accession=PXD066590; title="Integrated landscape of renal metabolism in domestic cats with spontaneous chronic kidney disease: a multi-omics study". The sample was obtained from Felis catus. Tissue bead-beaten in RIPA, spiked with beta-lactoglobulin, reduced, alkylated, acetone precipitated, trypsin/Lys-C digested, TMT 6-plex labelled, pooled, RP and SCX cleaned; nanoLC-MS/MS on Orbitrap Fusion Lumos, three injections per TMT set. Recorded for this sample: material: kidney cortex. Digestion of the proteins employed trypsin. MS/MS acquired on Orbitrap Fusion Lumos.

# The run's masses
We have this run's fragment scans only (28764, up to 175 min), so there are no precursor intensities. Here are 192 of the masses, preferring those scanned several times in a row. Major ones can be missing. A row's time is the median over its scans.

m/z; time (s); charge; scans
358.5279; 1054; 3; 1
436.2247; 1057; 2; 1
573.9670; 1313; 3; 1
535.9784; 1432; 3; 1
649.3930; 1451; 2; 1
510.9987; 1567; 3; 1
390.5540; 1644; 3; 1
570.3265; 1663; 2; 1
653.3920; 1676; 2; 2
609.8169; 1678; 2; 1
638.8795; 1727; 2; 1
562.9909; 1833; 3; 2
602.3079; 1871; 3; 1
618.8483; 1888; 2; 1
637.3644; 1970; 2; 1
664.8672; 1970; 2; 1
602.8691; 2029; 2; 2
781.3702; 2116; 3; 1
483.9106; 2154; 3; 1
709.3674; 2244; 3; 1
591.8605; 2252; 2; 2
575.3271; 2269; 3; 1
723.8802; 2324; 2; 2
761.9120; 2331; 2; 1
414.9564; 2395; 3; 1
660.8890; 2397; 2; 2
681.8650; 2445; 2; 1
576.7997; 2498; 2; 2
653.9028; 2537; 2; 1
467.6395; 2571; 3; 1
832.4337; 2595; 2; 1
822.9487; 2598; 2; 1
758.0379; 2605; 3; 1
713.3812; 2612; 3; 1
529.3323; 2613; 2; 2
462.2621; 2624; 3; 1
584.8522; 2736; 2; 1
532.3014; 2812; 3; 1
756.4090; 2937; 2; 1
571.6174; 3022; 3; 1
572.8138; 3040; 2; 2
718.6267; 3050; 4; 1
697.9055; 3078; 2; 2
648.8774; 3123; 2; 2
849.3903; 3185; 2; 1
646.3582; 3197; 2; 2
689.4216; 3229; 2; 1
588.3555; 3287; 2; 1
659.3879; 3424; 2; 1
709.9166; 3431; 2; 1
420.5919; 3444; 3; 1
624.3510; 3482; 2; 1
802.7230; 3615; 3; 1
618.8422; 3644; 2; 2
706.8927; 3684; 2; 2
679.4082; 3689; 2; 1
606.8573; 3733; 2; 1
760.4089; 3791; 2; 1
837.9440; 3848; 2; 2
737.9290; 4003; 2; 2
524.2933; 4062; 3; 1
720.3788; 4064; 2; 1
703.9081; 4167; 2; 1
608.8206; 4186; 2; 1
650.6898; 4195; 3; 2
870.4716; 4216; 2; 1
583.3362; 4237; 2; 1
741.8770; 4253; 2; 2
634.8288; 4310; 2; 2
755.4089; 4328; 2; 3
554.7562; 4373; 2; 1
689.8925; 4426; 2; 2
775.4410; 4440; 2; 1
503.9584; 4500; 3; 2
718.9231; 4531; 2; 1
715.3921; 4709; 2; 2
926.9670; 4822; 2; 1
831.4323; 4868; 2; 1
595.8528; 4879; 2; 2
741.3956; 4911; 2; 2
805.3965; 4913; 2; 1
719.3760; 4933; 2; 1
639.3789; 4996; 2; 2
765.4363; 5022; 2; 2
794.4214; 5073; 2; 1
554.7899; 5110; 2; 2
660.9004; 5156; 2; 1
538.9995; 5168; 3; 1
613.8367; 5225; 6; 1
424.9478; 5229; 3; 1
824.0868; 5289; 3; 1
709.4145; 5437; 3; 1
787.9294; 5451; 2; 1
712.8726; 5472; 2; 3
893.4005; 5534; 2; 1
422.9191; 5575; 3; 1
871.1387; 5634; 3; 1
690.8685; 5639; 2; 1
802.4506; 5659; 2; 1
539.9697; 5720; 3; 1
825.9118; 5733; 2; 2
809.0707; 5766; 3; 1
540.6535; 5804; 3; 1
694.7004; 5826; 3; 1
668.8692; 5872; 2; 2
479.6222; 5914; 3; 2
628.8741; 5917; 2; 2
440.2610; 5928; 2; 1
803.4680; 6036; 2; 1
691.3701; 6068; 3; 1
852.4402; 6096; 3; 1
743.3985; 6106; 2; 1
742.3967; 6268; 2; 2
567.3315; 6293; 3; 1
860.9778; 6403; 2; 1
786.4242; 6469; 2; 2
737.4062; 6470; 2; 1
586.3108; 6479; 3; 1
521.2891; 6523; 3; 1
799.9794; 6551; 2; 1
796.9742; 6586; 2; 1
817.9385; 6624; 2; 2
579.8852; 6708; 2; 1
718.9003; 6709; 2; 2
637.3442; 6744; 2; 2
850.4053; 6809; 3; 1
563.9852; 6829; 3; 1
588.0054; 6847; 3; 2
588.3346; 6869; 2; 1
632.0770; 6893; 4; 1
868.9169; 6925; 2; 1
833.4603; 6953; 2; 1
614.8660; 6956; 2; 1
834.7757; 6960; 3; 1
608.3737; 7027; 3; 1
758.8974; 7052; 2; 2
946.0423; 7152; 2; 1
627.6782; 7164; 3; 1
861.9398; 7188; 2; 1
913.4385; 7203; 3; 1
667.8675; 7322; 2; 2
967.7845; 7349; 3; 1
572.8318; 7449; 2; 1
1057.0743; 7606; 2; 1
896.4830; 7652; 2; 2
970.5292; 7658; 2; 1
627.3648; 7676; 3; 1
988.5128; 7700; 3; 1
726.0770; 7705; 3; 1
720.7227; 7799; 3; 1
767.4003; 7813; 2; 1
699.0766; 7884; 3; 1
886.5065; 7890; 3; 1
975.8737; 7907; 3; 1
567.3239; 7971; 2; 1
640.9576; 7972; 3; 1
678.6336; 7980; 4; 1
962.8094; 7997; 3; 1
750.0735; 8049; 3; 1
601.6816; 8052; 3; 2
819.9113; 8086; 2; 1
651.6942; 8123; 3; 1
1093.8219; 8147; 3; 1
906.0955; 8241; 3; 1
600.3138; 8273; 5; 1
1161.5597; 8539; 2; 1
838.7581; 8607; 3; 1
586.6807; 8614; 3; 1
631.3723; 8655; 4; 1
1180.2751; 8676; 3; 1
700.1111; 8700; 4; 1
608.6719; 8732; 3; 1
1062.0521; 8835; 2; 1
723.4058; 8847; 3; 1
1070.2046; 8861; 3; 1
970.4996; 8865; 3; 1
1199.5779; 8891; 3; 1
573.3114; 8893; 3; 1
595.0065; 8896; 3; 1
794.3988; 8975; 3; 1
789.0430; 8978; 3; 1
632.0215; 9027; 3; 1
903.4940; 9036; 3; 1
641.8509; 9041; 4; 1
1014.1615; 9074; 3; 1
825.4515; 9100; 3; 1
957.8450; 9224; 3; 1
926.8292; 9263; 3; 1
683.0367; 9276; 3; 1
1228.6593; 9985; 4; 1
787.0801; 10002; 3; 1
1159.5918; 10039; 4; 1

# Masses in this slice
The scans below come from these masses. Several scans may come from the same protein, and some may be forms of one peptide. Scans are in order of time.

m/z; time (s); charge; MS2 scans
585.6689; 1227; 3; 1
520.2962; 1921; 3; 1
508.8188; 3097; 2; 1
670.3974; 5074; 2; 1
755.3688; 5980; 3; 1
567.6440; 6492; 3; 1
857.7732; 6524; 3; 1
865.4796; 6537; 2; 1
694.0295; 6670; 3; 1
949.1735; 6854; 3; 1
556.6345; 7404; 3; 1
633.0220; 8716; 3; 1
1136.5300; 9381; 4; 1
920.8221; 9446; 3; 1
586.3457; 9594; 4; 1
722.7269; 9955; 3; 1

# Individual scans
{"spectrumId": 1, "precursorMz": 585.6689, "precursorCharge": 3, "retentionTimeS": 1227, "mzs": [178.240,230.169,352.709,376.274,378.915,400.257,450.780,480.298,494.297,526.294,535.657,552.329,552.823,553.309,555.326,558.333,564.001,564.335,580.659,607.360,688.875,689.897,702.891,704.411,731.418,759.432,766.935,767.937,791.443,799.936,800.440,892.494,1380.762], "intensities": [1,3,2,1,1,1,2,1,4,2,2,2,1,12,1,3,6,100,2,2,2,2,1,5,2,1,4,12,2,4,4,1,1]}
Likeliest peptide: (+229.16)-M(+15.99)K(+229.16)ETSPSGSK(+229.16)
Est. probability: 90%
Assigned peaks:
230.169	tag ion
352.709	y5++
376.274	y1+
526.294	b5++
564.335	prec-CH4SO+++
607.360	y4+
689.897	y9++
704.411	y5+
791.443	y6+
892.494	y7+

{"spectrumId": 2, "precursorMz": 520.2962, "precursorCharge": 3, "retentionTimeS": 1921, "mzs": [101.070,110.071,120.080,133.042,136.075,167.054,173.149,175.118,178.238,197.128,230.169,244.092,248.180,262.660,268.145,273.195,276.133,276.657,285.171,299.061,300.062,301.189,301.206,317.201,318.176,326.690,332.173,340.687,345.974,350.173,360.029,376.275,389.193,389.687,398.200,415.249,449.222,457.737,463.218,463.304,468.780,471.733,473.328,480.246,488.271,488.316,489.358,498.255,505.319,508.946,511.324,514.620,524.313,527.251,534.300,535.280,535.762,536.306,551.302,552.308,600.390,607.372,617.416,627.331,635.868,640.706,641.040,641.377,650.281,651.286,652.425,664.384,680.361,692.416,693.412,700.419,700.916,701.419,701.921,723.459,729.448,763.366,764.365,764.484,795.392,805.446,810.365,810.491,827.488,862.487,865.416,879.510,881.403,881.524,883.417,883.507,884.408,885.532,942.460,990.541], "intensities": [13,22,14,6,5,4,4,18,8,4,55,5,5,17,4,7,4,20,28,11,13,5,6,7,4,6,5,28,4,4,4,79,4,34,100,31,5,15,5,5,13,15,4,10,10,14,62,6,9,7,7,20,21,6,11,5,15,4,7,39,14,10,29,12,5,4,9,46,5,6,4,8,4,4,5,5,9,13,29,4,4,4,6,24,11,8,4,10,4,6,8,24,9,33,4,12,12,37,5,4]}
Likeliest peptide: (+229.16)-ANHQDFQLK(+229.16)
Est. probability: 99%
Assigned peaks:
101.070	immonium Q
110.071	immonium H
120.080	immonium F
230.169	tag ion
244.092	int. QD
268.145	b3-NH3++
276.133	int. FQ
276.657	b3++
301.206	b1+
332.173	b4-NH3++
340.687	b4++
376.275	y1+
389.193	b5-H2O++
389.687	b5-NH3++
398.200	b5++
415.249	b2+
463.218	b6-NH3++
471.733	b6++
489.358	y2+
514.620	prec-NH3+++
524.313	a3+
527.251	b7-NH3++
534.300	b3-H2O+
535.280	b3-NH3+
535.762	b7++
552.308	b3+
600.390	y3-NH3+
617.416	y3+
680.361	b4+
764.484	y4+
795.392	b5+
862.487	y5-NH3+
879.510	y5+
942.460	b6+
990.541	y6-NH3+

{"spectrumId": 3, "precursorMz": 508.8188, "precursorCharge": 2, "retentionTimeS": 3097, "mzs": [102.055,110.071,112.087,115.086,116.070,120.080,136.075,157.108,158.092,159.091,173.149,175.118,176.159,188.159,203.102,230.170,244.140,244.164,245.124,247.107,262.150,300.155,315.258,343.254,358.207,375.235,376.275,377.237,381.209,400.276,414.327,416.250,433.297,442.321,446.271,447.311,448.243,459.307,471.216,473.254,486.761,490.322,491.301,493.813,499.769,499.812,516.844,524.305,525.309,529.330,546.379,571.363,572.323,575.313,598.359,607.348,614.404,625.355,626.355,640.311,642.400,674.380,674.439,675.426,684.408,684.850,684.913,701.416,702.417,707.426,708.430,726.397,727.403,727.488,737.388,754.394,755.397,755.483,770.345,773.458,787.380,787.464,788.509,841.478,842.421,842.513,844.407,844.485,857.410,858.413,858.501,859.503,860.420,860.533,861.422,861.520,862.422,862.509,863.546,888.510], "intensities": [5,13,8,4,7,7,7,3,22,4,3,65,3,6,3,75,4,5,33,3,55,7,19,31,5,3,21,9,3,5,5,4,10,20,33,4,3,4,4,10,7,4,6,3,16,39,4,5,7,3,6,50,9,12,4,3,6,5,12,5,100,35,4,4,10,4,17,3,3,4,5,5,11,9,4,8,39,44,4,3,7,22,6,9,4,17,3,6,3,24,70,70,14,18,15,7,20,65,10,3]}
Likeliest peptide: (+229.16)-LVEAISR
Est. probability: 99%
Assigned peaks:
102.055	immonium E
112.087	immonium R-NH3
157.108	y1-H2O+
158.092	y1-NH3+
175.118	y1+
230.170	tag ion
244.140	y2-H2O+
245.124	y2-NH3+
262.150	y2+
300.155	int. VEA
315.258	a1+
343.254	b1+
358.207	y3-NH3+
375.235	y3+
414.327	a2+
442.321	b2+
446.271	y4+
499.812	prec-H2O++
571.363	b3+
575.313	y5+
614.404	a4+
642.400	b4+
674.380	y6+
727.488	a5+
755.483	b5+
842.513	b6+

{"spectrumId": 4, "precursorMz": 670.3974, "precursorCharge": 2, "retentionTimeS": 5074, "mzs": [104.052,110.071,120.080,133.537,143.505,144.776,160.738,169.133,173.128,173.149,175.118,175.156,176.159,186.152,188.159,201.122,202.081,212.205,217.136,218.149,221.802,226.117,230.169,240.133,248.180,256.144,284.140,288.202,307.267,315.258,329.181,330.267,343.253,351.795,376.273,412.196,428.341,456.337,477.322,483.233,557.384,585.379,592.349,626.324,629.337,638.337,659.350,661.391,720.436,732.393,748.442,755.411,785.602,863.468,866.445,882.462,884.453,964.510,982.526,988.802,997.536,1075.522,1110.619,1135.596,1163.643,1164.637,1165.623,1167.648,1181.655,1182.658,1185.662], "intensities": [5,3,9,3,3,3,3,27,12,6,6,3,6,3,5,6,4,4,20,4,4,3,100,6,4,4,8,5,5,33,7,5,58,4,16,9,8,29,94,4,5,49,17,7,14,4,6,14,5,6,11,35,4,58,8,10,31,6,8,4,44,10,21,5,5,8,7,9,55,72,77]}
Likeliest peptide: (+229.16)-LLEYDTK(+229.16)
Est. probability: 99%
Assigned peaks:
230.169	tag ion
315.258	a1+
343.253	b1+
376.273	y1+
428.341	a2+
456.337	b2+
477.322	y2+
557.384	a3+
585.379	b3+
592.349	y3+
661.391	prec-H2O++
748.442	b4+
755.411	y4+
863.468	b5+
866.445	y5-H2O+
884.453	y5+
964.510	b6+
997.536	y6+

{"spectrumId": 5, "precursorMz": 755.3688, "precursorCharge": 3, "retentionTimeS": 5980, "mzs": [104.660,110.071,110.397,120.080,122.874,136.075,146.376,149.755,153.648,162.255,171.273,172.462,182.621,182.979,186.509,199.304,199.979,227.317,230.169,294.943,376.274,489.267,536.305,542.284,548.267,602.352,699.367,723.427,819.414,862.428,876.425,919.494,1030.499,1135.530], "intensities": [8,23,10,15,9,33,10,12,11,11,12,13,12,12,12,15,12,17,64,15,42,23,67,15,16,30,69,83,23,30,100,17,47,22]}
Likeliest peptide: (+229.16)-C(+57.02)VIC(+57.02)GGPGVSDAYYC(+57.02)K(+229.16)
Est. probability: 99%
Assigned peaks:
136.075	immonium Y
230.169	tag ion
376.274	y1+
489.267	b2+
536.305	y2+
602.352	b3+
699.367	y3+
862.428	y4+
876.425	b6+
1030.499	b8+
1135.530	y7+

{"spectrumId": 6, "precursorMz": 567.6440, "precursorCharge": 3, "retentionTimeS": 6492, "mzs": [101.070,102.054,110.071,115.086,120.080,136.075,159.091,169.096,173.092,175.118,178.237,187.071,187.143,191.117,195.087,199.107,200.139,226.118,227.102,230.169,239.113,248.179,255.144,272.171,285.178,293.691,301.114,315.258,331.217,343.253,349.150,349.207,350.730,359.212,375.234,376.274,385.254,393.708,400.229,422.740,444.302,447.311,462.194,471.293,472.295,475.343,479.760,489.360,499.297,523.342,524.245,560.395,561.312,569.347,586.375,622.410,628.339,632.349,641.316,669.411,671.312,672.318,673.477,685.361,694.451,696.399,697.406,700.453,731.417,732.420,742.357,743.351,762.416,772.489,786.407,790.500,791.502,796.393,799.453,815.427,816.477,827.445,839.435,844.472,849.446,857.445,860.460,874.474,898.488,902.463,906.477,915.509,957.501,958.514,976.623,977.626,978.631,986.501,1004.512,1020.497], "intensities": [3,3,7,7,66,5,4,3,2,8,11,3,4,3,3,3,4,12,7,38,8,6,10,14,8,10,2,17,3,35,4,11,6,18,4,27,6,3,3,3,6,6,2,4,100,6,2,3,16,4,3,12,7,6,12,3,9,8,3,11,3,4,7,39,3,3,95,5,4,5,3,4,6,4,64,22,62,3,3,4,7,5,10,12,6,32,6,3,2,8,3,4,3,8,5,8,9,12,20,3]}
Likeliest peptide: (+229.16)-ELPQFATGENLPR
Est. probability: 99%
Assigned peaks:
101.070	immonium Q
102.054	immonium E
120.080	immonium F
173.092	int. AT
175.118	y1+
187.071	int. GE
226.118	int. PQ
230.169	tag ion
255.144	y2-NH3+
272.171	y2+
301.114	int. GEN
331.217	a1+
359.212	b1+
385.254	y3+
393.708	y7++
444.302	a2+
472.295	b2+
499.297	y4+
569.347	b3+
628.339	y5+
669.411	a4+
685.361	y6+
697.406	b4+
786.407	y7+
816.477	a5+
827.445	b5-NH3+
839.435	y8-H2O+
844.472	b5+
857.445	y8+
898.488	b6-NH3+
915.509	b6+
986.501	y9-H2O+
1004.512	y9+

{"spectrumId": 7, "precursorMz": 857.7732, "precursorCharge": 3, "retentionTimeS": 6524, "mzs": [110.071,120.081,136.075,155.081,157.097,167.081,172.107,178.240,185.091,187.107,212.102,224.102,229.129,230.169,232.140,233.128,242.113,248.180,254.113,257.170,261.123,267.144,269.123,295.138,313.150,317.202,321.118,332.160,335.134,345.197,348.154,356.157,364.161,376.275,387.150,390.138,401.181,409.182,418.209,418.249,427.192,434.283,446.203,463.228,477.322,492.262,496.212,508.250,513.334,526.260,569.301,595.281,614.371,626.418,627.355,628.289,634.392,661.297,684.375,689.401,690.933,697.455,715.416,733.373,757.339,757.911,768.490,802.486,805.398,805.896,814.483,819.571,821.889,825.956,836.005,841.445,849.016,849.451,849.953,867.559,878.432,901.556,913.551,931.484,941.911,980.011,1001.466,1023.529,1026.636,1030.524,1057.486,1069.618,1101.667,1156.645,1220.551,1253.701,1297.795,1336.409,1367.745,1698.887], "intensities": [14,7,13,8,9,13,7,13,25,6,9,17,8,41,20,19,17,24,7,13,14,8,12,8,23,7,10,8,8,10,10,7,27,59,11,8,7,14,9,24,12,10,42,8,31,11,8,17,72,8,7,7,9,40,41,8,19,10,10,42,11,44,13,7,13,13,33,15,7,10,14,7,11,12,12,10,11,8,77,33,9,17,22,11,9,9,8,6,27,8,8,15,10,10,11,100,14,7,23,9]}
Likeliest peptide: GGPGSAVSPYPSFNPSSDVAALHK(+229.16)
Est. probability: 99%
Assigned peaks:
110.071	immonium H
120.081	immonium F
136.075	immonium Y
155.081	int. GP
157.097	int. SP-CO
167.081	int. SP-H2O
185.091	int. SP
187.107	int. VS
212.102	b3+
224.102	int. PGS-H2O
230.169	tag ion
233.128	int. PY-CO
242.113	int. PGS
257.170	y2++
261.123	int. PY
269.123	b4+
313.150	int. PGSA
332.160	int. PSF
348.154	int. SPY
356.157	b5+
376.275	y1+
387.150	int. PSSD
409.182	b6-H2O+
427.192	b6+
434.283	y6++
446.203	int. PSFN
508.250	b7-H2O+
513.334	y2+
526.260	b7+
595.281	b8-H2O+
626.418	y3+
627.355	y10++
684.375	y11++
697.455	y4+
757.911	y12++
768.490	y5+
841.445	y14-NH3++
849.953	y14++
867.559	y6+
931.484	y15++
980.011	y16++
1023.529	y17++
1057.486	b12+
1069.618	y8+
1156.645	y9+
1253.701	y10+
1367.745	y11+
1698.887	y14+

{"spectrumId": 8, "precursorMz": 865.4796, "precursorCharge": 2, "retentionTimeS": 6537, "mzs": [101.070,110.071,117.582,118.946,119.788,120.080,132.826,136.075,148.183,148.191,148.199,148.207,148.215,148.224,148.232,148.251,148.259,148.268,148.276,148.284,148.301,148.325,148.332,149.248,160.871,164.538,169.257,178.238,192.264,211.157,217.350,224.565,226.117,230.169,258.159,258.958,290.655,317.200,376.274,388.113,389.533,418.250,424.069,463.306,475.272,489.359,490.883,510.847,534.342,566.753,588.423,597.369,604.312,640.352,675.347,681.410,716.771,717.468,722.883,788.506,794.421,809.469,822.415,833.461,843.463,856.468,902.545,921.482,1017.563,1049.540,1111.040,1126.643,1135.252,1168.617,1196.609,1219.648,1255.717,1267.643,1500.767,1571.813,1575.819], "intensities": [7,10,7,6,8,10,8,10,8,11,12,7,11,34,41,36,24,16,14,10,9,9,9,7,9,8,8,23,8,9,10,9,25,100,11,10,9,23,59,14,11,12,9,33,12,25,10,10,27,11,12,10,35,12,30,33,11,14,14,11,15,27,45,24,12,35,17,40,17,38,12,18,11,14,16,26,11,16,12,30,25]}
Likeliest peptide: (+229.16)-STGEAFVQFASK(+229.16)
Est. probability: 99%
Assigned peaks:
101.070	immonium Q
120.080	immonium F
230.169	tag ion
317.200	b1+
376.274	y1+
418.250	b2+
463.306	y2+
475.272	b3+
534.342	y3+
604.312	b4+
675.347	b5+
681.410	y4+
794.421	a6+
809.469	y5+
822.415	b6+
856.468	prec-H2O++
921.482	b7+
1049.540	b8+
1126.643	y8+
1168.617	a9+
1196.609	b9+
1267.643	b10+

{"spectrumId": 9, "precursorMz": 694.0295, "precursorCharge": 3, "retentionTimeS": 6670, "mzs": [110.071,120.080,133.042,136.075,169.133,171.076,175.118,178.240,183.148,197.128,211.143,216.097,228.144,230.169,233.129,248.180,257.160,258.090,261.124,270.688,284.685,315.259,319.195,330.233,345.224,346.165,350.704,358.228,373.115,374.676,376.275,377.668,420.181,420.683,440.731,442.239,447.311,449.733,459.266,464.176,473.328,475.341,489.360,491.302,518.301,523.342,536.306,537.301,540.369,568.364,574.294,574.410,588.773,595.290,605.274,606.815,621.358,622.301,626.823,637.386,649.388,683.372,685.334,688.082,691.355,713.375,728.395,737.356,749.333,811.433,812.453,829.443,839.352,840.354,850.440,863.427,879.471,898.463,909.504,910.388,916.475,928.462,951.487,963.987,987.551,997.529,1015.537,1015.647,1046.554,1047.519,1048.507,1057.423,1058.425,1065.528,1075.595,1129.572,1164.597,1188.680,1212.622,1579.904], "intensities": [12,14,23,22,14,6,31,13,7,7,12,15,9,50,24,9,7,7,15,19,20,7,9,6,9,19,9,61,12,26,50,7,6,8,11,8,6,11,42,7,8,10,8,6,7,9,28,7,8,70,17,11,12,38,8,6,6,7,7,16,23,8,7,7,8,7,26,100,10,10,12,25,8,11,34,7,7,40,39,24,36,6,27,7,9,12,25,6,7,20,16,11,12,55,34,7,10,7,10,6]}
Likeliest peptide: (+229.16)-QPLC(+57.02)TSVNTIYDNAVR
Est. probability: 99%
Assigned peaks:
133.042	immonium C(cam)
136.075	immonium Y
175.118	y1+
183.148	int. PL-CO
211.143	int. PL
216.097	int. NT
230.169	tag ion
257.160	y2-NH3+
330.233	a1+
345.224	y3+
358.228	b1+
442.239	y4-NH3+
459.266	y4+
464.176	int. YDNA
540.369	a3+
568.364	b3+
574.294	y5+
728.395	b4+
737.356	y6+
811.433	b5-H2O+
829.443	b5+
850.440	y7+
898.463	b6-H2O+
916.475	b6+
951.487	y8+
987.551	a7+
997.529	b7-H2O+
1015.537	b7+
1047.519	y9-H2O+
1048.507	y9-NH3+
1065.528	y9+
1164.597	y10+
1212.622	b9-H2O+

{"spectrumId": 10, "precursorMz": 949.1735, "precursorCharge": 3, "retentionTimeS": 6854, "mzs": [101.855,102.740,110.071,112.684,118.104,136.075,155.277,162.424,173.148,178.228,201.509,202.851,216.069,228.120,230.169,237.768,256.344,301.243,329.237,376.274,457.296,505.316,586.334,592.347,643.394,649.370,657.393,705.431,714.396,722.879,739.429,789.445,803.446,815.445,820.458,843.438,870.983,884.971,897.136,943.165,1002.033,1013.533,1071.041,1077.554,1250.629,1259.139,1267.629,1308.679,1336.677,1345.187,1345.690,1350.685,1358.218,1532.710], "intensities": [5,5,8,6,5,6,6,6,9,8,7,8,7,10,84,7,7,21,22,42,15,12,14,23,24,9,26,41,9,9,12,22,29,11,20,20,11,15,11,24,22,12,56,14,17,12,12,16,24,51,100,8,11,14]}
Likeliest peptide: (+229.16)-VQEQELK(+229.16)YEYEQDLSEK(+229.16)
Est. probability: 99%
Assigned peaks:
136.075	immonium Y
230.169	tag ion
301.243	a1+
329.237	b1+
376.274	y1+
457.296	b2+
505.316	y2+
586.334	b3+
592.347	y3+
657.393	b7++
705.431	y4+
714.396	b4+
803.446	b9++
815.445	a5+
820.458	y5+
843.438	b5+
884.971	b10++
943.165	prec-H2O+++
1002.033	y12++
1013.533	b12++
1071.041	b13++
1077.554	y7+
1250.629	y16-NH3++
1259.139	y16++

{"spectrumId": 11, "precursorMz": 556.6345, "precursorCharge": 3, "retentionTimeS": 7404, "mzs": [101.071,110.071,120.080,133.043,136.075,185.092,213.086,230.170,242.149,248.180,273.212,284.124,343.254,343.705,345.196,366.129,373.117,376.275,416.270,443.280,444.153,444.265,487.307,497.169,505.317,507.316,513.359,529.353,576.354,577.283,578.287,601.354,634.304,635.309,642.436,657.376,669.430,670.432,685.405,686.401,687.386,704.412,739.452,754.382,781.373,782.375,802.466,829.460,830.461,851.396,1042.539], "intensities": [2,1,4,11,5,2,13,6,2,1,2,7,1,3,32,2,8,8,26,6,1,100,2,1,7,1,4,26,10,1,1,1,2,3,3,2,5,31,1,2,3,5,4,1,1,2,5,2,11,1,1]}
Likeliest peptide: YSDMIVAAIQAEK(+229.16)
Est. probability: 90%
Assigned peaks:
101.071	immonium Q
136.075	immonium Y
230.170	tag ion
343.705	y4-H2O++
366.129	b3+
376.275	y1+
487.307	y2-H2O+
497.169	b4+
505.317	y2+
576.354	y3+
686.401	y4-H2O+
687.386	y4-NH3+
704.412	y4+
851.396	b8+

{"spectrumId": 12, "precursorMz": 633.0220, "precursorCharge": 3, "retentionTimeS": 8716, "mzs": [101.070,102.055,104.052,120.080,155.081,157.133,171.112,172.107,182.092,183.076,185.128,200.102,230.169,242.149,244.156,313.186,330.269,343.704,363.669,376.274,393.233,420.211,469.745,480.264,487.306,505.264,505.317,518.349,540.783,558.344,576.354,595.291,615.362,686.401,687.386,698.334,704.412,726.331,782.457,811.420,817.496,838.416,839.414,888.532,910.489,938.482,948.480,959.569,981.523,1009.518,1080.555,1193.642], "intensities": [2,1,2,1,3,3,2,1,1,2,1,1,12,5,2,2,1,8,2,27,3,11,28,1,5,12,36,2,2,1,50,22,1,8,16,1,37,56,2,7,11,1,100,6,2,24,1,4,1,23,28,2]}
Relative to scan 11, this peptide measures about 229.16 Da heavier. Recurring here: scan 11's y1+, y2+, y3+ and y4+. Moved by the same mass: that scan's b3+ to 595.291, b4+ to 726.331, b8+ to 1080.555.
Likeliest peptide: (+229.16)-YSDMIVAAIQAEK(+229.16)
Est. probability: 99%
Assigned peaks:
101.070	immonium Q
102.055	immonium E
104.052	immonium M
157.133	int. AI-CO
171.112	int. VA
172.107	int. QA-CO
185.128	int. AI
200.102	int. QA
230.169	tag ion
242.149	int. IQ
244.156	y2-H2O++
313.186	int. AIQ
343.704	y4-H2O++
376.274	y1+
393.233	b1+
480.264	b2+
487.306	y2-H2O+
505.317	y2+
558.344	y3-H2O+
576.354	y3+
595.291	b3+
686.401	y4-H2O+
687.386	y4-NH3+
698.334	a4+
704.412	y4+
726.331	b4+
811.420	a5+
817.496	y5+
839.414	b5+
888.532	y6+
910.489	a6+
938.482	b6+
959.569	y7+
981.523	a7+
1009.518	b7+
1080.555	b8+
1193.642	b9+

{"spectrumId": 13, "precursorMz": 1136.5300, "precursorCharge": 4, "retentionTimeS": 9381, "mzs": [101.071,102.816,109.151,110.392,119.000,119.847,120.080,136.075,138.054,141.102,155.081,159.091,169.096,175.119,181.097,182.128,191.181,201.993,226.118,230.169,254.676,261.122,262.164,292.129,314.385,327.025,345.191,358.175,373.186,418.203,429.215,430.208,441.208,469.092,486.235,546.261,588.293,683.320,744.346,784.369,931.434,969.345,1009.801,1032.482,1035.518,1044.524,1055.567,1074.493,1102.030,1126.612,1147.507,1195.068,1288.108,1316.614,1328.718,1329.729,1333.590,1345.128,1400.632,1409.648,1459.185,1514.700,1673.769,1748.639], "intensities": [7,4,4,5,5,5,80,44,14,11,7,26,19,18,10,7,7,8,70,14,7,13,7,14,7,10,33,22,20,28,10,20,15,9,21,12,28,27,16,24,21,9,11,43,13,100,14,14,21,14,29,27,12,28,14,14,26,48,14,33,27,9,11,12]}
Likeliest peptide: unassigned

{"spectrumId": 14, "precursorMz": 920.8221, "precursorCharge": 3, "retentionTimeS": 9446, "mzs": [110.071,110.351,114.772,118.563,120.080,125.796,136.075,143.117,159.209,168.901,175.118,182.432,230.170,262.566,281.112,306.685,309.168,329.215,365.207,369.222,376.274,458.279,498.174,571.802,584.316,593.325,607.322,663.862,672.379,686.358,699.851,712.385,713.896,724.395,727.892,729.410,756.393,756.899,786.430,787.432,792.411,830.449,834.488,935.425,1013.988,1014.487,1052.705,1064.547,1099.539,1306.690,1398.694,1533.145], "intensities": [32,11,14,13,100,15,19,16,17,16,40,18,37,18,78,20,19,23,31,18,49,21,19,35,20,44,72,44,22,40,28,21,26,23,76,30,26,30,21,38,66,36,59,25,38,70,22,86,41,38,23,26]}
Likeliest peptide: (+229.16)-LDRDPASGTALQEISFWLNLER
Est. probability: 90%
Assigned peaks:
120.080	immonium F
175.118	y1+
230.170	tag ion
365.207	b4++
458.279	b2+
571.802	b9++
607.322	b10++
663.862	b11++
712.385	b4-NH3+
727.892	b12++
729.410	b4+
792.411	b13++
830.449	y6+
1064.547	y8+

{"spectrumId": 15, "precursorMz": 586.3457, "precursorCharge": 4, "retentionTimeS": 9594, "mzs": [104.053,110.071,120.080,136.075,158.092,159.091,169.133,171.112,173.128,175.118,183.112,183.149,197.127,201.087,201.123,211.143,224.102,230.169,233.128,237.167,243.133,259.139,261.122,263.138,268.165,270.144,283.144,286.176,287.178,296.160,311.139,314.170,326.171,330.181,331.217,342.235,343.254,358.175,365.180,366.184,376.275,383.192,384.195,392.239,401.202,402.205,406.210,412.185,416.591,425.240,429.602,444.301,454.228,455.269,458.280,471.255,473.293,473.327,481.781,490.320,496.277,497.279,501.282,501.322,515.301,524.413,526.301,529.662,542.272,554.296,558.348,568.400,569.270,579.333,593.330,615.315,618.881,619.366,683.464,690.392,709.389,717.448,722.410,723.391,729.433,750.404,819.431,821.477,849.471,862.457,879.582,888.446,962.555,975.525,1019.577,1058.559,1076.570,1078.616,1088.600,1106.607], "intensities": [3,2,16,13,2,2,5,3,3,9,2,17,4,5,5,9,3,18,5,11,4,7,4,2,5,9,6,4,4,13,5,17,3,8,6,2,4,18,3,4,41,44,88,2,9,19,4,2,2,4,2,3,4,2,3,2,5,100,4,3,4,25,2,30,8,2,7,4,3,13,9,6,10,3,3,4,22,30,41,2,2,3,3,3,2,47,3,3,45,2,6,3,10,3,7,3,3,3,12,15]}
Likeliest peptide: (+229.16)-LFEMVLGSPPYPVPLPK(+229.16)
Est. probability: 99%
Assigned peaks:
104.053	immonium M
120.080	immonium F
136.075	immonium Y
169.133	int. PV-CO
171.112	int. LG
183.149	int. PL-CO
197.127	int. PV
211.143	int. PL
230.169	tag ion
233.128	int. PY-CO
237.167	y2++
261.122	int. PY
342.235	y4++
343.254	b1+
358.175	int. PPY
376.275	y1+
473.327	y2+
490.320	b2+
554.296	int. PPYPV
568.400	y3-H2O+
618.881	y9++
619.366	b3+
683.464	y4+
722.410	a4+
750.404	b4+
821.477	a5+
849.471	b5+
879.582	y6+
962.555	b6+
1019.577	b7+
1078.616	a8+
1088.600	b8-H2O+
1106.607	b8+

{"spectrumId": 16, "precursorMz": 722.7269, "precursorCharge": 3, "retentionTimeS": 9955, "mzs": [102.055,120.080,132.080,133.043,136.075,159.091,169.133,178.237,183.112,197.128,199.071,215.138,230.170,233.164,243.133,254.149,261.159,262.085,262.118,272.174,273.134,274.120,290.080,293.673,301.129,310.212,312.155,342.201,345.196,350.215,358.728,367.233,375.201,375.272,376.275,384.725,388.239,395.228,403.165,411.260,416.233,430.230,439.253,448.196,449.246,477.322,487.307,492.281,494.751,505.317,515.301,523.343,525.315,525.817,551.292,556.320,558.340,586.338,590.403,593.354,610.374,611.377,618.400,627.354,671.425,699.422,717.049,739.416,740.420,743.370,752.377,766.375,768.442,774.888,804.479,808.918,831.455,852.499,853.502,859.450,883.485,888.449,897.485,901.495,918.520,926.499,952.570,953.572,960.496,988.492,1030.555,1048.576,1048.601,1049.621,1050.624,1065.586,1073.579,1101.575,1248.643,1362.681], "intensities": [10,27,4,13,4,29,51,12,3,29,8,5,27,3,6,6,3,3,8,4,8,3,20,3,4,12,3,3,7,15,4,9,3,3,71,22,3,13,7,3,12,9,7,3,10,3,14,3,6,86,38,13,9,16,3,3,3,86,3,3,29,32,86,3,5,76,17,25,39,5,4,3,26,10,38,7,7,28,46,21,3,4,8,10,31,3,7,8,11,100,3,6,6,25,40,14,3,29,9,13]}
Likeliest peptide: (+229.16)-DAVALC(+57.02)ELFNWLEK(+229.16)
Est. probability: 99%
Assigned peaks:
102.055	immonium E
120.080	immonium F
133.043	immonium C(cam)
159.091	immonium W
215.138	int. EL-CO
230.170	tag ion
233.164	int. LF-CO
243.133	int. EL
261.159	int. LF
262.085	int. C(+57.02)E-CO
262.118	int. FN
273.134	int. NW-CO
274.120	int. LC(+57.02)
290.080	int. C(+57.02)E
301.129	int. NW
345.196	b1+
375.201	int. LFN
376.275	y1+
388.239	a2+
403.165	int. LC(+57.02)E
416.233	b2+
448.196	int. FNW
487.307	a3+
505.317	y2+
515.301	b3+
551.292	y11+++
558.340	a4+
586.338	b4+
618.400	y3+
671.425	a5+
699.422	b5+
717.049	prec-NH3+++
804.479	y4+
831.455	a6+
859.450	b6+
901.495	y5-NH3+
918.520	y5+
960.496	a7+
988.492	b7+
1065.586	y6+
1073.579	a8+
1101.575	b8+
1248.643	b9+
1362.681	b10+

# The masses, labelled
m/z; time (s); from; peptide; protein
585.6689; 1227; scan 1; (+229.16)-M(+15.99)K(+229.16)ETSPSGSK(+229.16); CHCHD3
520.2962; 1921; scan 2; (+229.16)-ANHQDFQLK(+229.16); XPNPEP1
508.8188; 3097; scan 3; (+229.16)-LVEAISR; DYNC1H1
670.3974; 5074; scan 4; (+229.16)-LLEYDTK(+229.16); APMAP
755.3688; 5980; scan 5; (+229.16)-C(+57.02)VIC(+57.02)GGPGVSDAYYC(+57.02)K(+229.16); PHF5A
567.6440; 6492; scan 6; (+229.16)-ELPQFATGENLPR; API5
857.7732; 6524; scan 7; GGPGSAVSPYPSFNPSSDVAALHK(+229.16); ANXA1
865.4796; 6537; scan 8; (+229.16)-STGEAFVQFASK(+229.16); HNRNPH3
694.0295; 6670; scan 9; (+229.16)-QPLC(+57.02)TSVNTIYDNAVR; LRRC59
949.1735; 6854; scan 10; (+229.16)-VQEQELK(+229.16)YEYEQDLSEK(+229.16); IMMT
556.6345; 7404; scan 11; YSDMIVAAIQAEK(+229.16); H1-0
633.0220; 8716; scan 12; (+229.16)-YSDMIVAAIQAEK(+229.16); H1-0
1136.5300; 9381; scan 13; not assigned; -
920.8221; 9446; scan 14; (+229.16)-LDRDPASGTALQEISFWLNLER; DYNC1H1
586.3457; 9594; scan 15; (+229.16)-LFEMVLGSPPYPVPLPK(+229.16); IMMT
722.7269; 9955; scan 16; (+229.16)-DAVALC(+57.02)ELFNWLEK(+229.16); XPNPEP1

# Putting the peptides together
- Scans 2 and 16: 2 peptides of X-prolyl aminopeptidase 1 (XPNPEP1, A0ABI7W044). These scans cover residues 17-25 and 385-398 of its 671 residues.
- Scans 3 and 14: 2 peptides of AAA+ ATPase domain-containing protein (DYNC1H1, A0ABI7XU61). These scans cover residues 262-283 and 380-386 of its 4447 residues.
- Scans 10 and 15: 2 peptides of MICOS complex subunit MIC60 (IMMT, A0ABI7VZU1). These scans cover residues 85-101 and 499-515 of its 757 residues.